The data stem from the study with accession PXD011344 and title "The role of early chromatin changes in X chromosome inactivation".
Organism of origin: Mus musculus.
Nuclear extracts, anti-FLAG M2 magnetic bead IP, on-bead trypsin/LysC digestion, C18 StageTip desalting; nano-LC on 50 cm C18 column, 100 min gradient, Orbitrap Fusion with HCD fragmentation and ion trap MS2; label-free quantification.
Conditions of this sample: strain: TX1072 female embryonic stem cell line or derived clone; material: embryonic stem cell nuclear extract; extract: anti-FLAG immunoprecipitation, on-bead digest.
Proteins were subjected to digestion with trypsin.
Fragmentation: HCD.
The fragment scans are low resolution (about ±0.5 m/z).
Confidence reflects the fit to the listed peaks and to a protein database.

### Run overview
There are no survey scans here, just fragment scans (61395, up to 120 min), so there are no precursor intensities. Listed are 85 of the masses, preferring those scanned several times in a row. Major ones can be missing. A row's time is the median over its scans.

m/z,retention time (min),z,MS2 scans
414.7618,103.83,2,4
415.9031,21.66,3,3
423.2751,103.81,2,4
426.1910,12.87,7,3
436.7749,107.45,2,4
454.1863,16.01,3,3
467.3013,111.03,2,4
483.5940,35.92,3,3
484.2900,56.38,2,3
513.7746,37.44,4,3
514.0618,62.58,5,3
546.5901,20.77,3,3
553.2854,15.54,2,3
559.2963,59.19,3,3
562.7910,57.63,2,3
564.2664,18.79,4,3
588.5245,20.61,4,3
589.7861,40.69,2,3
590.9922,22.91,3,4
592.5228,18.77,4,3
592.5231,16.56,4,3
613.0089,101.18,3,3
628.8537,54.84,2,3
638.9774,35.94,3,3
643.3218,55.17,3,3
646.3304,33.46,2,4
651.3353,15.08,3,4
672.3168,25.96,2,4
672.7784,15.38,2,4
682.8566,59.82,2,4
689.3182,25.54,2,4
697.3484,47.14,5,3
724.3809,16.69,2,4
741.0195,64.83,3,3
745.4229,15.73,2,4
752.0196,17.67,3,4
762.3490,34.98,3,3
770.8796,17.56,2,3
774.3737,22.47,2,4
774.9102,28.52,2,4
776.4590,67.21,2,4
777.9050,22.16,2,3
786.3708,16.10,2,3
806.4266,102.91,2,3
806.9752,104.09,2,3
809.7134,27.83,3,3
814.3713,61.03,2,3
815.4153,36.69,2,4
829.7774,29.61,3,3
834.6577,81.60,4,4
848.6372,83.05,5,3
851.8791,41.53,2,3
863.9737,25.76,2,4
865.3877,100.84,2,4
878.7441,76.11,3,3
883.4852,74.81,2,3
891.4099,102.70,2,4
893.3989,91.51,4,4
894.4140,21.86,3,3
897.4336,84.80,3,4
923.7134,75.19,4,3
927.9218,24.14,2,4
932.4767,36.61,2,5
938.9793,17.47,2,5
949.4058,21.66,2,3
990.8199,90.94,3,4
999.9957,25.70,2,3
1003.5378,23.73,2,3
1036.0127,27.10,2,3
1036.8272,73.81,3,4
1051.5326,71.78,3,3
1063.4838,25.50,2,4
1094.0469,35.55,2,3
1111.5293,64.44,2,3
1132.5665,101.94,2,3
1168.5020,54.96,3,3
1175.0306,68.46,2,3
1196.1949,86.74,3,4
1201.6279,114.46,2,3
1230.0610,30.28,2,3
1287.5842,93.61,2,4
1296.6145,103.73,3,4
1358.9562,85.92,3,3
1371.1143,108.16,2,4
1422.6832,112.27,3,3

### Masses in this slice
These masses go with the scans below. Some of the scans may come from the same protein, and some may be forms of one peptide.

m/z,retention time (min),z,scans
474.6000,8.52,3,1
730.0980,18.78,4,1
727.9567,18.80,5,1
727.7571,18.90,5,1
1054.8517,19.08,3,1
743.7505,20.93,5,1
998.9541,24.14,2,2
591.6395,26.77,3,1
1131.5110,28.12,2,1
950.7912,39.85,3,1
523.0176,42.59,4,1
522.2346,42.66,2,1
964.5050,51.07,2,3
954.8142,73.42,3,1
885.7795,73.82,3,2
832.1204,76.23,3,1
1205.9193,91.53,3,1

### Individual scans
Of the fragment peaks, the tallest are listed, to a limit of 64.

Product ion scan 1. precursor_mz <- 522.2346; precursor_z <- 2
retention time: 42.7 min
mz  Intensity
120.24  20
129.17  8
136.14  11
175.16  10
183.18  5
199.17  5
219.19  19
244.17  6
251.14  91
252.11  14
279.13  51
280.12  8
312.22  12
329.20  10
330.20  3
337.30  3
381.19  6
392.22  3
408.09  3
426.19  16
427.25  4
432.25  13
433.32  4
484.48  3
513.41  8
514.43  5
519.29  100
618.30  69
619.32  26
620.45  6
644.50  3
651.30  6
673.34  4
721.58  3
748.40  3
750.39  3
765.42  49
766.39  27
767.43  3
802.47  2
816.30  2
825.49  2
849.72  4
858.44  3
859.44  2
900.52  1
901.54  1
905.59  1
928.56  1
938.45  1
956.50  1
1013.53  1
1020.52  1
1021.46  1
Identified fragments: 175.16 [y(1) +R]; 329.20 [y(3) +PG]; 432.25 [y(4) +C]; 519.29 [y(5) +S]; 618.30 [y(6) +V]; 765.42 [y(7) +F]; 279.13 [b(2) +DY]; 426.19 [b(3) +F]; 312.22 [y(3)-NH3]; 748.40 [y(7)-NH3]; 408.09 [b(3)-H2O]; 251.14 [a(2)]; 513.41 [p-H2O^2]; 120.24 [imm. F]; 136.14 [imm. Y]; 427.25 [b(3)+i]; 433.32 [y(4)+i]; 619.32 [y(6)+i]; 766.39 [y(7)+i]
Candidate: DYFVSCPGR
Estimated probability: 0.99
From: Hemopexin (Hpx, Q91X72)

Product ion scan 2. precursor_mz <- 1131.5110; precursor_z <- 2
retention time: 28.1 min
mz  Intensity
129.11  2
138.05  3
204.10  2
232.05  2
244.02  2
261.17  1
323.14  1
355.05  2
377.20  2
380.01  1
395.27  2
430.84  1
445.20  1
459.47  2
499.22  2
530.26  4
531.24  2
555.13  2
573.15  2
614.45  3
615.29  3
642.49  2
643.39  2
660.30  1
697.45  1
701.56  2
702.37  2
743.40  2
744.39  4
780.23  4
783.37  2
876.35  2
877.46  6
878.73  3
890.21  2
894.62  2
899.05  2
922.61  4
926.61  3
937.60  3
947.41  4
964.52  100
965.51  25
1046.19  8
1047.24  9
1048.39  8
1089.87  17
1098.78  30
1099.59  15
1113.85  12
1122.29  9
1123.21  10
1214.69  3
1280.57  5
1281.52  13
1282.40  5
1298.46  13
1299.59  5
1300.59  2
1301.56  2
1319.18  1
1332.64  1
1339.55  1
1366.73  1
Identified fragments: 530.26 [y(5)]; 643.39 [y(6) +I]; 877.46 [y(8) +PH]; 964.52 [y(9) +S]; 937.60 [y(17)^2]; 1048.39 [b(9)]; 1298.46 [b(11) +DC[Dioxidation]]; 947.41 [y(9)-NH3]; 499.22 [b(4)-H2O]; 744.39 [b(6)-NH3]; 1280.57 [b(11)-H2O]; 1281.52 [b(11)-NH3]; 1122.29 [p-H2O^2]; 531.24 [y(5)+i]; 965.51 [y(9)+i]; 1282.40 [b(11)-NH3+i]; 1299.59 [b(11)+i]
Candidate: QMEKDETVSDC[Dioxidation]SPHIANIGR
Estimated probability: 0.90
From: F-actin-capping protein subunit beta (Capzb, P47757)

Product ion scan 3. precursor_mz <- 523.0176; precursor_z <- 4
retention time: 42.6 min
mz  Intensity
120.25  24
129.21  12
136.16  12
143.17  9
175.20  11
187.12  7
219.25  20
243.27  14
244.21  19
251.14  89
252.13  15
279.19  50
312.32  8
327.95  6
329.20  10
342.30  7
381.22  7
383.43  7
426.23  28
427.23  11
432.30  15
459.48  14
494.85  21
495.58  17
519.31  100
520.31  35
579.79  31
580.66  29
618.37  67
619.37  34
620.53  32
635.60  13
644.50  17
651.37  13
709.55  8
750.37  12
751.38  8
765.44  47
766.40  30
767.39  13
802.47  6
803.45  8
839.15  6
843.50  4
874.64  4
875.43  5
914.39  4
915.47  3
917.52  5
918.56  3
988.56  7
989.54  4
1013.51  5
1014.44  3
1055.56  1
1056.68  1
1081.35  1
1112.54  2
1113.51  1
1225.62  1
Identified fragments: 175.20 [y(1) +R]; 917.52 [y(7)]; 459.48 [y(7)^2]; 579.79 [y(10)^2 +GLA]; 839.15 [y(14)^2]; 874.64 [y(15)^2 +A]; 243.27 [b(2) +LE]; 342.30 [b(3) +V]; 494.85 [b(9)^2 or y(8)^2]; 635.60 [y(11)-H2O^2 or b(12)-H2O^2]; 644.50 [y(11)^2 or b(12)^2]; 918.56 [y(7)+i]
Candidate: LEVAMEEEGLADEEKKLR
Estimated probability: 0.90
From: Serine/threonine-protein kinase 38-like (Stk38l, Q7TSE6)

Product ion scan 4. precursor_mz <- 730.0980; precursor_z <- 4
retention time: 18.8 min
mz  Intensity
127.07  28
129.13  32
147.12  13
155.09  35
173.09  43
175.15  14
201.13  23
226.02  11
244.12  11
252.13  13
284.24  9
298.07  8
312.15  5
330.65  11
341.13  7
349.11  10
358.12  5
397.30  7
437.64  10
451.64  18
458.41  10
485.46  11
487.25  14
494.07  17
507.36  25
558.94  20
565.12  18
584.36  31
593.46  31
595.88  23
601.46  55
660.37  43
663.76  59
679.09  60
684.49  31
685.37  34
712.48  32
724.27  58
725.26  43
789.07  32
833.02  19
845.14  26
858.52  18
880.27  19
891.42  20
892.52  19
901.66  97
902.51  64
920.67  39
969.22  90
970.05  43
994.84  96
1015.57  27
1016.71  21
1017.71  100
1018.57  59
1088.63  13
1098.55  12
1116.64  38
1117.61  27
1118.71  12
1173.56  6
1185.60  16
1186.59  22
Identified fragments: 175.15 [y(1) +R]; 312.15 [y(2) +H]; 660.37 [y(6)]; 330.65 [y(6)^2]; 1017.71 [y(9) +DNQ]; 1185.60 [y(11) +PA]; 593.46 [y(11)^2]; 507.36 [y(14)^3 +NGY]; 789.07 [y(15)^2 +G]; 901.66 [y(17)^2 +PQ]; 601.46 [y(17)^3]; 1015.57 [b(9)]; 1116.64 [b(10) +T]; 558.94 [b(10)^2]; 1098.55 [b(10)-H2O]; 451.64 [b(8)^2 or y(8)^2]; 902.51 [y(8) or b(8)]; 1088.63 [y(10) or a(10)]; 1016.71 [b(9)+i]; 1018.57 [y(9)+i]; 1117.61 [b(10)+i]
Candidate: VADREPSFLTPQGNGYPADNQPGGHHR
Estimated probability: 0.90
From: Rho GTPase-activating protein 39 (Arhgap39, P59281)

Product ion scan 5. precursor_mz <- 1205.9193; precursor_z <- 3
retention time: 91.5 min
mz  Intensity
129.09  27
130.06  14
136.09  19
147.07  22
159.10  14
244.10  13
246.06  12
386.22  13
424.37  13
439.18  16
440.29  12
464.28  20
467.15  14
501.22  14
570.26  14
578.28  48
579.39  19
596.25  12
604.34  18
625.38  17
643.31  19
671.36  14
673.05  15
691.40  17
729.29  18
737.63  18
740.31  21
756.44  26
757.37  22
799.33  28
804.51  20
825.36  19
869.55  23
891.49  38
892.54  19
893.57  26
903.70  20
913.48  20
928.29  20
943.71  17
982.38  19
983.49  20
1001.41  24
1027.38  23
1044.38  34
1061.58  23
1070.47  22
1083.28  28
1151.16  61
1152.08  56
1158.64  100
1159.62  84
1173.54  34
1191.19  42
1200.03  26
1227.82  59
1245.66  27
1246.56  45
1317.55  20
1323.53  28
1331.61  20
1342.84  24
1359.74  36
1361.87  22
Identified fragments: 147.07 [y(1) +K]; 246.06 [y(2) +V]; 464.28 [y(4) +SM]; 578.28 [y(5) +N]; 691.40 [y(6) +I]; 804.51 [y(7) +L]; 891.49 [y(8) +S]; 1061.58 [y(10) +GL]; 1158.64 [y(11) +P]; 1245.66 [y(12) +S]; 1359.74 [y(13) +N]; 643.31 [b(7)]; 1044.38 [b(11)]; 129.09 [y(1)-H2O]; 625.38 [b(7)-H2O]; 740.31 [b(8)-NH3]; 579.39 [y(5)+i]; 892.54 [y(8)+i]; 1159.62 [y(11)+i]
Candidate: SGSSPNLNMGVGGPGQAMASQAQQNSPGLSLINSMVK at M+1
Estimated probability: 0.90
From: Histone acetyltransferase p300 (Ep300, B2RWS6)

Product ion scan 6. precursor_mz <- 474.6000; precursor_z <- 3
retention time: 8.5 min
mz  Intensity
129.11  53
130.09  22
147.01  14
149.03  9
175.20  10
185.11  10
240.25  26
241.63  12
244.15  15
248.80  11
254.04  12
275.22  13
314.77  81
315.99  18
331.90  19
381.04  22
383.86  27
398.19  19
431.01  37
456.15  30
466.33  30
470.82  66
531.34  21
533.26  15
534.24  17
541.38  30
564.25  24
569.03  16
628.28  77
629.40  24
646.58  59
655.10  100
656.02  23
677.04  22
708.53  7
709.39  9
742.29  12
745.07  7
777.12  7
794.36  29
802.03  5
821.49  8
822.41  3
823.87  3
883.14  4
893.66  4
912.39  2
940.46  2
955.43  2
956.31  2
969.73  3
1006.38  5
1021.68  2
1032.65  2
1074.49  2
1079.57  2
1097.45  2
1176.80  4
Identified fragments: 147.01 [y(1) +K]; 531.34 [y(4) +DRL]; 628.28 [y(5) +P]; 314.77 [y(5)^2]; 742.29 [y(6) +N]; 655.10 [y(11)^2]; 248.80 [b(4)^2]; 794.36 [b(7) +PSN]; 1006.38 [b(9) +PD]; 129.11 [y(1)-H2O]; 331.90 [b(6)-H2O^2]; 398.19 [y(3)-H2O or b(7)^2]; 629.40 [y(5)+i]
Candidate: LPREPSNPDRLK
Estimated probability: 0.98
From: Eukaryotic translation initiation factor 4B (Eif4b, Q8BGD9)

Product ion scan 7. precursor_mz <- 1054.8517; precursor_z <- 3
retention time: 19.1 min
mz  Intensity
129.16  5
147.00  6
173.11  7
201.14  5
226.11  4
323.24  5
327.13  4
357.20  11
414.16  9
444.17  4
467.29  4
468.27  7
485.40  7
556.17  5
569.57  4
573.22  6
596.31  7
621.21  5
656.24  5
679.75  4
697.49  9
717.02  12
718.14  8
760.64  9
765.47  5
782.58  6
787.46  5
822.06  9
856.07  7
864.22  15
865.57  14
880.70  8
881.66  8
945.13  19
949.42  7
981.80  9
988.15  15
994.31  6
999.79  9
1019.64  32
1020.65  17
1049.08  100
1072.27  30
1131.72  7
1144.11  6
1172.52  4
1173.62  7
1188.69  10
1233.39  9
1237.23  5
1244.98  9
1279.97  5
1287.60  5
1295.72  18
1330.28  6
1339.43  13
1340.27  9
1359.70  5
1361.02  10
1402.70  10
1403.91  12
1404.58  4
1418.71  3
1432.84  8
Identified fragments: 147.00 [y(1) +K]; 357.20 [y(3) +PL]; 485.40 [y(4) +Q]; 697.49 [y(6) +PD]; 1019.64 [y(9) +PPK]; 1432.84 [y(13)]; 717.02 [y(13)^2]; 760.64 [y(14)^2 +S]; 880.70 [y(16)^2 +CH]; 1244.98 [y(22)^2]; 864.22 [y(23)^3 +T]; 1359.70 [y(24)^2 +E]; 945.13 [y(25)^3 +N]; 988.15 [y(26)^3 +E]; 201.14 [b(2) +SL]; 444.17 [b(4) +EN]; 573.22 [b(5) +E]; 787.46 [b(7) +TL]; 1287.60 [b(11)]; 1402.70 [b(12) +D]; 822.06 [b(14)^2 +CH]; 865.57 [b(15)^2 +S]; 1072.27 [b(19)^2]; 1233.39 [b(22)^2 +PPK]; 1339.43 [b(24)^2 +PD]; 129.16 [y(1)-H2O]; 467.29 [y(4)-H2O]; 468.27 [y(4)-NH3]; 556.17 [b(5)-NH3]; 656.24 [b(6)-H2O]; 1330.28 [b(24)-H2O^2]; 173.11 [a(2)]; 1020.65 [y(9)+i]
Candidate: SLENETLNKEEDCHSPTSKPPKPDQPLK at M+1
Estimated probability: 0.80
From: Eukaryotic translation initiation factor 4B (Eif4b, Q8BGD9), if the peptide is right

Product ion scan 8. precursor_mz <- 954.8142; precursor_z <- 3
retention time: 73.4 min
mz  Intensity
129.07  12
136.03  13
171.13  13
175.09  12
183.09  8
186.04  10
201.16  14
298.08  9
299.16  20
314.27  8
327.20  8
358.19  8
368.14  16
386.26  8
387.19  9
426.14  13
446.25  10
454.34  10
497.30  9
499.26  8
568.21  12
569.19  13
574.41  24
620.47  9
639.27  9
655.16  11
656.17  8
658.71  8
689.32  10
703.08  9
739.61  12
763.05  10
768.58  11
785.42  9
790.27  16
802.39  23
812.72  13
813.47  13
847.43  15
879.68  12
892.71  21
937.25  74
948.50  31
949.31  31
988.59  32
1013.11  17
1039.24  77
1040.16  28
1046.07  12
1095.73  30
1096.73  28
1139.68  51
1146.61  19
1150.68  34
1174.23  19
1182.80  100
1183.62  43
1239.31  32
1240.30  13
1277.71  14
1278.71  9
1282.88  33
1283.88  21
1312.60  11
Identified fragments: 175.09 [y(1) +R]; 574.41 [y(5)]; 689.32 [y(6) +D]; 802.39 [y(7) +L]; 1146.61 [y(10) +SEK]; 1277.71 [y(11) +M]; 937.25 [y(17)^2]; 988.59 [y(18)^2 +C]; 1039.24 [y(19)^2 +T]; 1095.73 [y(20)^2 +L]; 1182.80 [y(22)^2 +SS]; 1239.31 [y(23)^2 +L]; 1282.88 [y(24)^2 +S]; 171.13 [b(2) +IG]; 299.16 [b(3) +Q]; 386.26 [b(4) +S]; 499.26 [b(5) +L]; 785.42 [y(7)-NH3]; 368.14 [b(4)-H2O]; 568.21 [b(6)-H2O]; 358.19 [a(4)]; 569.19 [y(15)^3 or b(6)-NH3]; 1278.71 [y(11)+i]
Candidate: IGQSLSSLTCPAEQGIMSEKLDSLQAR
Estimated probability: 0.99
From: Microtubule-actin cross-linking factor 1, isoforms 6/7 (Macf1, Q69ZZ9)

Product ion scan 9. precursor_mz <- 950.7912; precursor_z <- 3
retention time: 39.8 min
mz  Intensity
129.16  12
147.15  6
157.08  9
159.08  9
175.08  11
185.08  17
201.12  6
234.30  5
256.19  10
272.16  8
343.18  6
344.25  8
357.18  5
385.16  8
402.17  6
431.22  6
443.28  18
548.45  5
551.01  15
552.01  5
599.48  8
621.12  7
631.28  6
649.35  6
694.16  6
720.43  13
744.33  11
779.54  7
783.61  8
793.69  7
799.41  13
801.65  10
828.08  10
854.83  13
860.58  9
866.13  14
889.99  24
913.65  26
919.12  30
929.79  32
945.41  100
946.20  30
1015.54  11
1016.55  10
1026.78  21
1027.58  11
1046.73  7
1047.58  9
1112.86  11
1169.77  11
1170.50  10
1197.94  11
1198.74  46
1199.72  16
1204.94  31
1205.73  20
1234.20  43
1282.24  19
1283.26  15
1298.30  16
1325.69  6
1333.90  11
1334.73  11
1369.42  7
Identified fragments: 175.08 [y(1) +R]; 431.22 [y(3) +QQ]; 744.33 [y(6) +ANK]; 1112.86 [y(19)^2]; 1169.77 [y(20)^2 +N]; 1197.94 [y(21)^2 +G]; 799.41 [y(21)^3]; 1298.30 [y(23)^2 +EA]; 1333.90 [y(24)^2 +A]; 1369.42 [y(25)^2 +A]; 185.08 [b(2) +LA]; 256.19 [b(3) +A]; 385.16 [b(4) +E]; 1015.54 [b(10)]; 783.61 [b(16)-H2O^2]; 357.18 [a(4)]; 157.08 [a(2) or y(1)-H2O]; 866.13 [b(17)^2 or y(23)^3]
Candidate: LAAEAGNMTRPPTDASFNFDANKQQR
Estimated probability: 0.99
From: Dystrobrevin beta (Dtnb, O70585)

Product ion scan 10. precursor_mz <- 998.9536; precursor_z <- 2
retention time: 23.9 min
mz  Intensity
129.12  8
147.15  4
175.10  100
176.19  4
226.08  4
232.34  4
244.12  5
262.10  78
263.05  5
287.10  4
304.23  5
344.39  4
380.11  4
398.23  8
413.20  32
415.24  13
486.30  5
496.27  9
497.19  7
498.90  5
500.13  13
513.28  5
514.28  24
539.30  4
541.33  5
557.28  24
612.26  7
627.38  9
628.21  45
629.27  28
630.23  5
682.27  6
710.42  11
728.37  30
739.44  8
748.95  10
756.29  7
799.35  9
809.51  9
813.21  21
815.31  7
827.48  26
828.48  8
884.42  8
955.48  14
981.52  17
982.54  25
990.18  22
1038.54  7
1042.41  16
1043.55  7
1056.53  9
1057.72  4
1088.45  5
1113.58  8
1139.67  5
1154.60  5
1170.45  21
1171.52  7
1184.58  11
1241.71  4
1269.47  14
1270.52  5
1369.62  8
Identified fragments: 175.10 [y(1) +R]; 262.10 [y(2) +S]; 413.20 [y(3) +C[Trioxidation]]; 500.13 [y(4) +S]; 557.28 [y(5) +G]; 628.21 [y(6) +A]; 756.29 [y(7) +Q]; 813.21 [y(8) +G]; 1042.41 [y(10) +TQ]; 1113.58 [y(11) +A]; 1170.45 [y(12) +G]; 1269.47 [y(13) +V]; 287.10 [b(3) +DGN]; 415.24 [b(4) +K]; 514.28 [b(5) +V]; 629.27 [b(6) +D]; 728.37 [b(7) +V]; 827.48 [b(8) +V]; 884.42 [b(9) +G]; 955.48 [b(10) +A]; 1056.53 [b(11) +T]; 1184.58 [b(12) +Q]; 1241.71 [b(13) +G]; 1369.62 [b(14) +Q]; 244.12 [y(2)-H2O]; 539.30 [y(5)-H2O]; 398.23 [b(4)-NH3]; 496.27 [b(5)-H2O]; 612.26 [b(6)-NH3]; 710.42 [b(7)-H2O]; 809.51 [b(8)-H2O]; 1038.54 [b(11)-H2O]; 486.30 [a(5)]; 799.35 [a(8)]; 990.18 [p-H2O^2]; 630.23 [b(6)+i]; 828.48 [b(8)+i]; 1043.55 [y(10)+i]; 1057.72 [b(11)+i]; 1171.52 [y(12)+i]; 1270.52 [y(13)+i]
Candidate: DGNKVDVVGATQGQAGSC[Trioxidation]SR
Estimated probability: 0.90
From: Eukaryotic translation initiation factor 4B (Eif4b, Q8BGD9)

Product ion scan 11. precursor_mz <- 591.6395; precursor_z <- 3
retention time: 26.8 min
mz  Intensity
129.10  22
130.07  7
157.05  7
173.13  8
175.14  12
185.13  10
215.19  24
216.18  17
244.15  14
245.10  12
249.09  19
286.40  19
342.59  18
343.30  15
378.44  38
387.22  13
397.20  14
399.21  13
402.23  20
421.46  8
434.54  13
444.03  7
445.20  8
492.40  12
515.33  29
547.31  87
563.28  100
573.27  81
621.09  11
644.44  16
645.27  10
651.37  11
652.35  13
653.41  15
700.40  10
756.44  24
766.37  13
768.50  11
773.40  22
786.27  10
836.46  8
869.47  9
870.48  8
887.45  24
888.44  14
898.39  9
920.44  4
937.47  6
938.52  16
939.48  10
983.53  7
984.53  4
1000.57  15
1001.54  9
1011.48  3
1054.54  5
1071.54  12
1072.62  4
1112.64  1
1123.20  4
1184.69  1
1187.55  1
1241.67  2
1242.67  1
Identified fragments: 175.14 [y(1) +R]; 402.23 [y(3) +IN]; 515.33 [y(4) +I]; 644.44 [y(5) +E]; 887.45 [y(7) +NE]; 1071.54 [y(9) +AL]; 1184.69 [y(10) +L]; 157.05 [y(1)-H2O]; 756.44 [y(6)-NH3]; 1054.54 [y(9)-NH3]; 652.35 [y(11)-H2O^2]; 249.09 [b(2)-NH3]; 378.44 [b(7)-H2O^2]; 387.22 [b(7)^2 or y(6)^2]; 773.40 [y(6) or b(7)]; 869.47 [y(7)-H2O or b(8)-NH3]; 1000.57 [y(8) or b(9)]; 888.44 [y(7)+i]; 1072.62 [y(9)+i]
Candidate: QHADHLALNEEIINR
Estimated probability: 0.99
From: Microtubule-actin cross-linking factor 1, isoforms 6/7 (Macf1, Q69ZZ9)

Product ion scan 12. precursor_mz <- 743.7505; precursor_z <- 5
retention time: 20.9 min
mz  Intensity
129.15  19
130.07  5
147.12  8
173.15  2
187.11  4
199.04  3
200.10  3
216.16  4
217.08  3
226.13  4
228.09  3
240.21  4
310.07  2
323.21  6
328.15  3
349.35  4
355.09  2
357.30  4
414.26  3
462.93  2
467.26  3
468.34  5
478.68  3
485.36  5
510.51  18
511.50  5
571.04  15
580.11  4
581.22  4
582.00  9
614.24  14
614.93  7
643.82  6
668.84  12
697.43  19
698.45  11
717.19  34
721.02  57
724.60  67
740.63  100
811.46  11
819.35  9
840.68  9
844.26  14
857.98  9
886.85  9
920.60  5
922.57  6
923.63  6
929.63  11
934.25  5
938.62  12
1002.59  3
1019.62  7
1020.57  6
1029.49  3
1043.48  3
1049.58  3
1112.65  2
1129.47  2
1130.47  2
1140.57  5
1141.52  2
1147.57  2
Identified fragments: no ion series assigned
Candidate: no peptide assigned

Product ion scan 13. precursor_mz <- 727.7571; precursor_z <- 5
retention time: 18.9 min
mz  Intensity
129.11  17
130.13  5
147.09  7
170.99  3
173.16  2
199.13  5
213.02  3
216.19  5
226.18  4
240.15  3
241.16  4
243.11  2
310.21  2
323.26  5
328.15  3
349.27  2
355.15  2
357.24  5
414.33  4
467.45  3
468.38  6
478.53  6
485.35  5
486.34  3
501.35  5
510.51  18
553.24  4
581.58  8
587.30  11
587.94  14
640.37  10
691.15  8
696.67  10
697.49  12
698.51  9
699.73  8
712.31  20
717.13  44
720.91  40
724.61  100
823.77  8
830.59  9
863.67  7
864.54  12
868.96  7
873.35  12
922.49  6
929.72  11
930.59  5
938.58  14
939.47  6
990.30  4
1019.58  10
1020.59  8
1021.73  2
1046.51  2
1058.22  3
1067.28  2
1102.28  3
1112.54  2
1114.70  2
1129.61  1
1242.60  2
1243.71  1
Identified fragments: 147.09 [y(1) +K]; 357.24 [y(3) +PL]; 485.35 [y(4) +Q]; 697.49 [y(6) +PD]; 349.27 [y(6)^2]; 922.49 [y(8) +PK]; 1019.58 [y(9) +P]; 510.51 [y(9)^2]; 717.13 [y(13)^2]; 587.30 [y(16)^3 +CHS]; 1067.28 [y(19)^2 +EED]; 1046.51 [b(9)]; 129.11 [y(1)-H2O]; 199.13 [b(2)-H2O]; 328.15 [b(3)-H2O]; 1242.60 [b(11)-H2O]; 1020.59 [y(9)+i]; 1243.71 [b(11)-H2O+i]
Candidate: ESEKSLENETLNKEEDCHSPTSKPPKPDQPLK
Estimated probability: 0.90
From: Eukaryotic translation initiation factor 4B (Eif4b, Q8BGD9)

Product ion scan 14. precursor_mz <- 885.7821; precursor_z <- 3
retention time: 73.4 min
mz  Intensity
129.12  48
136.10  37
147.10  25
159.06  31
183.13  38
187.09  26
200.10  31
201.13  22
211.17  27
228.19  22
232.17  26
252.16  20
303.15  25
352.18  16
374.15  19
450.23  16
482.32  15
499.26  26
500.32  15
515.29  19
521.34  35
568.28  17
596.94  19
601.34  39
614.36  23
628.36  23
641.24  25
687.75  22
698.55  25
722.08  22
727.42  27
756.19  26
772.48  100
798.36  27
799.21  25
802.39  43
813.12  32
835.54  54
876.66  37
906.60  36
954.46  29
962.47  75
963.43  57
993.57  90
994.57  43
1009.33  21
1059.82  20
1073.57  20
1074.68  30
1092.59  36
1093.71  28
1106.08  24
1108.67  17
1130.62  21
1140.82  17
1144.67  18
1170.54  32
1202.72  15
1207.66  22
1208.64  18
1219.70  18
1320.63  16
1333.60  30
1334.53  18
Identified fragments: 147.10 [y(1) +K]; 303.15 [y(3) +GV]; 450.23 [y(4) +F]; 521.34 [y(5) +A]; 835.54 [y(8) +SQV]; 906.60 [y(9) +A]; 993.57 [y(10) +S]; 1092.59 [y(11) +V]; 1207.66 [y(12) +D]; 1320.63 [y(13) +L]; 798.36 [y(16)^2 +ATC]; 352.18 [b(3) +TLH]; 515.29 [b(4) +Y]; 614.36 [b(5) +V]; 962.47 [b(8) +YGQ]; 1130.62 [b(10) +PA]; 129.12 [y(1)-H2O]; 228.19 [y(2)-H2O]; 187.09 [a(2)]; 136.10 [imm. Y]; 963.43 [b(8)+i]; 994.57 [y(10)+i]; 1093.71 [y(11)+i]; 1208.64 [y(12)+i]
Candidate: TLHYVYGQPATCLDVSASQVAFGVK at M+1
Estimated probability: 0.99
From: F-box/WD repeat-containing protein 8 (Fbxw8, Q8BIA4)

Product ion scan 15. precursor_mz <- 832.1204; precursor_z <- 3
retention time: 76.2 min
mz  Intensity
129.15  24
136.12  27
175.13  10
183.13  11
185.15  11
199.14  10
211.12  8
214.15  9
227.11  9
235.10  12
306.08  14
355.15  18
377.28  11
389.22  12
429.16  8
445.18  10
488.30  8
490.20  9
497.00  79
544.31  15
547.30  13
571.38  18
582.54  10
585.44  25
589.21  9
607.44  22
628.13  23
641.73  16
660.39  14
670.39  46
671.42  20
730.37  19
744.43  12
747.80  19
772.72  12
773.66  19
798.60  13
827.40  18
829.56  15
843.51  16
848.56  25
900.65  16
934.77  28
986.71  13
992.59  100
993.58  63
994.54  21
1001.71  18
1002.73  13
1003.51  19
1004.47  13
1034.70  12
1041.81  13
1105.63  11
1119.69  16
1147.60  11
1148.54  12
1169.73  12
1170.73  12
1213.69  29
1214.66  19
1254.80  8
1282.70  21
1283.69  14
Identified fragments: 445.18 [y(4)]; 670.39 [y(6) +PQ]; 798.60 [y(7) +Q]; 992.59 [y(9) +PP]; 497.00 [y(9)^2]; 1105.63 [y(10) +I]; 1003.51 [y(18)^2]; 235.10 [b(2) +AY]; 306.08 [b(3) +A]; 377.28 [b(4) +A]; 490.20 [b(5) +L]; 547.30 [b(6) +G]; 660.39 [b(7) +L]; 1147.60 [b(11)]; 129.15 [y(1)-H2O]; 136.12 [imm. Y]; 671.42 [y(6)+i]; 993.58 [y(9)+i]
Candidate: AYAALGLPYQVNQIPPQPQVQAK
Estimated probability: 0.99
From: Histone acetyltransferase p300 (Ep300, B2RWS6)

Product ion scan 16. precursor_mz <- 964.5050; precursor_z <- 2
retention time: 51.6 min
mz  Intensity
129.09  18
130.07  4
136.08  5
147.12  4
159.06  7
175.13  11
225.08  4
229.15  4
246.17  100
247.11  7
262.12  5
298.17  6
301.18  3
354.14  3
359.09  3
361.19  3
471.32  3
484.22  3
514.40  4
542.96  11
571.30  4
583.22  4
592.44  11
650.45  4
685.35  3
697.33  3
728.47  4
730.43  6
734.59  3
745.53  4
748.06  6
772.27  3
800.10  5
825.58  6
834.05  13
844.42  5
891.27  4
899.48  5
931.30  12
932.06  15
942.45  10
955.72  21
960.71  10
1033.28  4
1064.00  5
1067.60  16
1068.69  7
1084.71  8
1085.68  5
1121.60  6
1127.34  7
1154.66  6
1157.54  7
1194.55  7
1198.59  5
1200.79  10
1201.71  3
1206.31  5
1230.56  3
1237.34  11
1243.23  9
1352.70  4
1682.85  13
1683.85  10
Identified fragments: 175.13 [y(1) +R]; 246.17 [y(2) +A]; 361.19 [y(3) +D]; 571.30 [y(5) +PL]; 1084.71 [y(9)]; 542.96 [y(9)^2]; 592.44 [y(10)^2 +V]; 685.35 [y(12)^2 +GE]; 834.05 [y(15)^2 +PVT]; 262.12 [b(2) +FN]; 359.09 [b(3) +P]; 844.42 [b(8)]; 1194.55 [b(11) +PPR]; 1682.85 [b(15)]; 229.15 [y(2)-NH3]; 1067.60 [y(9)-NH3]; 1352.70 [y(12)-NH3]; 728.47 [b(7)-NH3]; 955.72 [p-H2O^2]; 136.08 [imm. Y]; 1068.69 [y(9)-NH3+i]; 1085.68 [y(9)+i]; 1683.85 [b(15)+i]
Candidate: FNPVTGEVPPRYPLDAR
Estimated probability: 0.99
From: Hemopexin (Hpx, Q91X72)

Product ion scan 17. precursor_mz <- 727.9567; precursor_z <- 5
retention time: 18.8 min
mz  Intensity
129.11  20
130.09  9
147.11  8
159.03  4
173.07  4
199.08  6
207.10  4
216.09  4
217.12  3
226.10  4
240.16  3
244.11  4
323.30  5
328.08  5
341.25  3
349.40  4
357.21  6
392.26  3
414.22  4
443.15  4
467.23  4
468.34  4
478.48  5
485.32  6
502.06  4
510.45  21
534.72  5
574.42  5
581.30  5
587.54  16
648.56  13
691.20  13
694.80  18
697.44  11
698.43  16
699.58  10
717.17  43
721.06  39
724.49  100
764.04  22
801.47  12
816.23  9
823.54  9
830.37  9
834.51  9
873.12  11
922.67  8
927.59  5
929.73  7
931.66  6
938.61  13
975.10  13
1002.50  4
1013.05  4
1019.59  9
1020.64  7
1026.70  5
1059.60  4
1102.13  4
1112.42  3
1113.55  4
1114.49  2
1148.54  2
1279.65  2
Identified fragments: 147.11 [y(1) +K]; 357.21 [y(3) +PL]; 485.32 [y(4) +Q]; 697.44 [y(6) +PD]; 349.40 [y(6)^2]; 922.67 [y(8) +PK]; 1019.59 [y(9) +P]; 510.45 [y(9)^2]; 717.17 [y(13)^2]; 587.54 [y(16)^3 +CHS]; 816.23 [b(14)^2]; 938.61 [b(16)^2 +ED]; 1102.13 [b(19)^2 +CHS]; 801.47 [b(21)^3 +PT]; 873.12 [b(23)^3 +SK]; 129.11 [y(1)-H2O]; 467.23 [y(4)-H2O]; 468.34 [y(4)-NH3]; 199.08 [b(2)-H2O]; 328.08 [b(3)-H2O]; 830.37 [y(22)^3 or b(22)^3]; 724.49 [p-H2O^5]; 1020.64 [y(9)+i]
Candidate: ESEKSLENETLNKEEDCHSPTSKPPKPDQPLK at M+1
Estimated probability: 0.85
From: Eukaryotic translation initiation factor 4B (Eif4b, Q8BGD9)

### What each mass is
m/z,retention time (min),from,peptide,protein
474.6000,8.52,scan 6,LPREPSNPDRLK,Eif4b
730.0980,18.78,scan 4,VADREPSFLTPQGNGYPADNQPGGHHR,Arhgap39
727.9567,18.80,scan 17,ESEKSLENETLNKEEDCHSPTSKPPKPDQPLK at M+1,Eif4b
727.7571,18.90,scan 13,ESEKSLENETLNKEEDCHSPTSKPPKPDQPLK,Eif4b
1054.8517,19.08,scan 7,SLENETLNKEEDCHSPTSKPPKPDQPLK at M+1 (uncertain),"Eif4b, if the peptide is right"
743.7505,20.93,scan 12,unknown,-
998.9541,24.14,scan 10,DGNKVDVVGATQGQAGSC[Trioxidation]SR,Eif4b
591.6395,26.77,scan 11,QHADHLALNEEIINR,Macf1
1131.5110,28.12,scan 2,QMEKDETVSDC[Dioxidation]SPHIANIGR,Capzb
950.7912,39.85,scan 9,LAAEAGNMTRPPTDASFNFDANKQQR,Dtnb
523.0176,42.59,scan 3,LEVAMEEEGLADEEKKLR,Stk38l
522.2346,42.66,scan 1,DYFVSCPGR,Hpx
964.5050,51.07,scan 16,FNPVTGEVPPRYPLDAR,Hpx
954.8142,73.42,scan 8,IGQSLSSLTCPAEQGIMSEKLDSLQAR,Macf1
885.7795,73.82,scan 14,TLHYVYGQPATCLDVSASQVAFGVK at M+1,Fbxw8
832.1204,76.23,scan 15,AYAALGLPYQVNQIPPQPQVQAK,Ep300
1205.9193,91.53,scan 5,SGSSPNLNMGVGGPGQAMASQAQQNSPGLSLINSMVK at M+1,Ep300

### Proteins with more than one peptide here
- Scans 1 and 16: 2 peptides of Hemopexin (Hpx, Q91X72). These scans cover residues 208-233 of its 460 residues.
- Scans 5 and 15: 2 peptides of Histone acetyltransferase p300 (Ep300, B2RWS6). These scans cover residues 87-123 and 468-490 of its 2412 residues.
- Scans 6, 10, 13 and 17: 3 peptides of Eukaryotic translation initiation factor 4B (Eif4b, Q8BGD9). These scans cover residues 126-137, 441-472 and 526-545 of its 611 residues. Scan 7 may belong here too.
- Scans 8 and 11: 2 peptides of Microtubule-actin cross-linking factor 1, isoforms 6/7 (Macf1, Q69ZZ9). These scans cover residues 1329-1355 and 1414-1428 of its 3305 residues.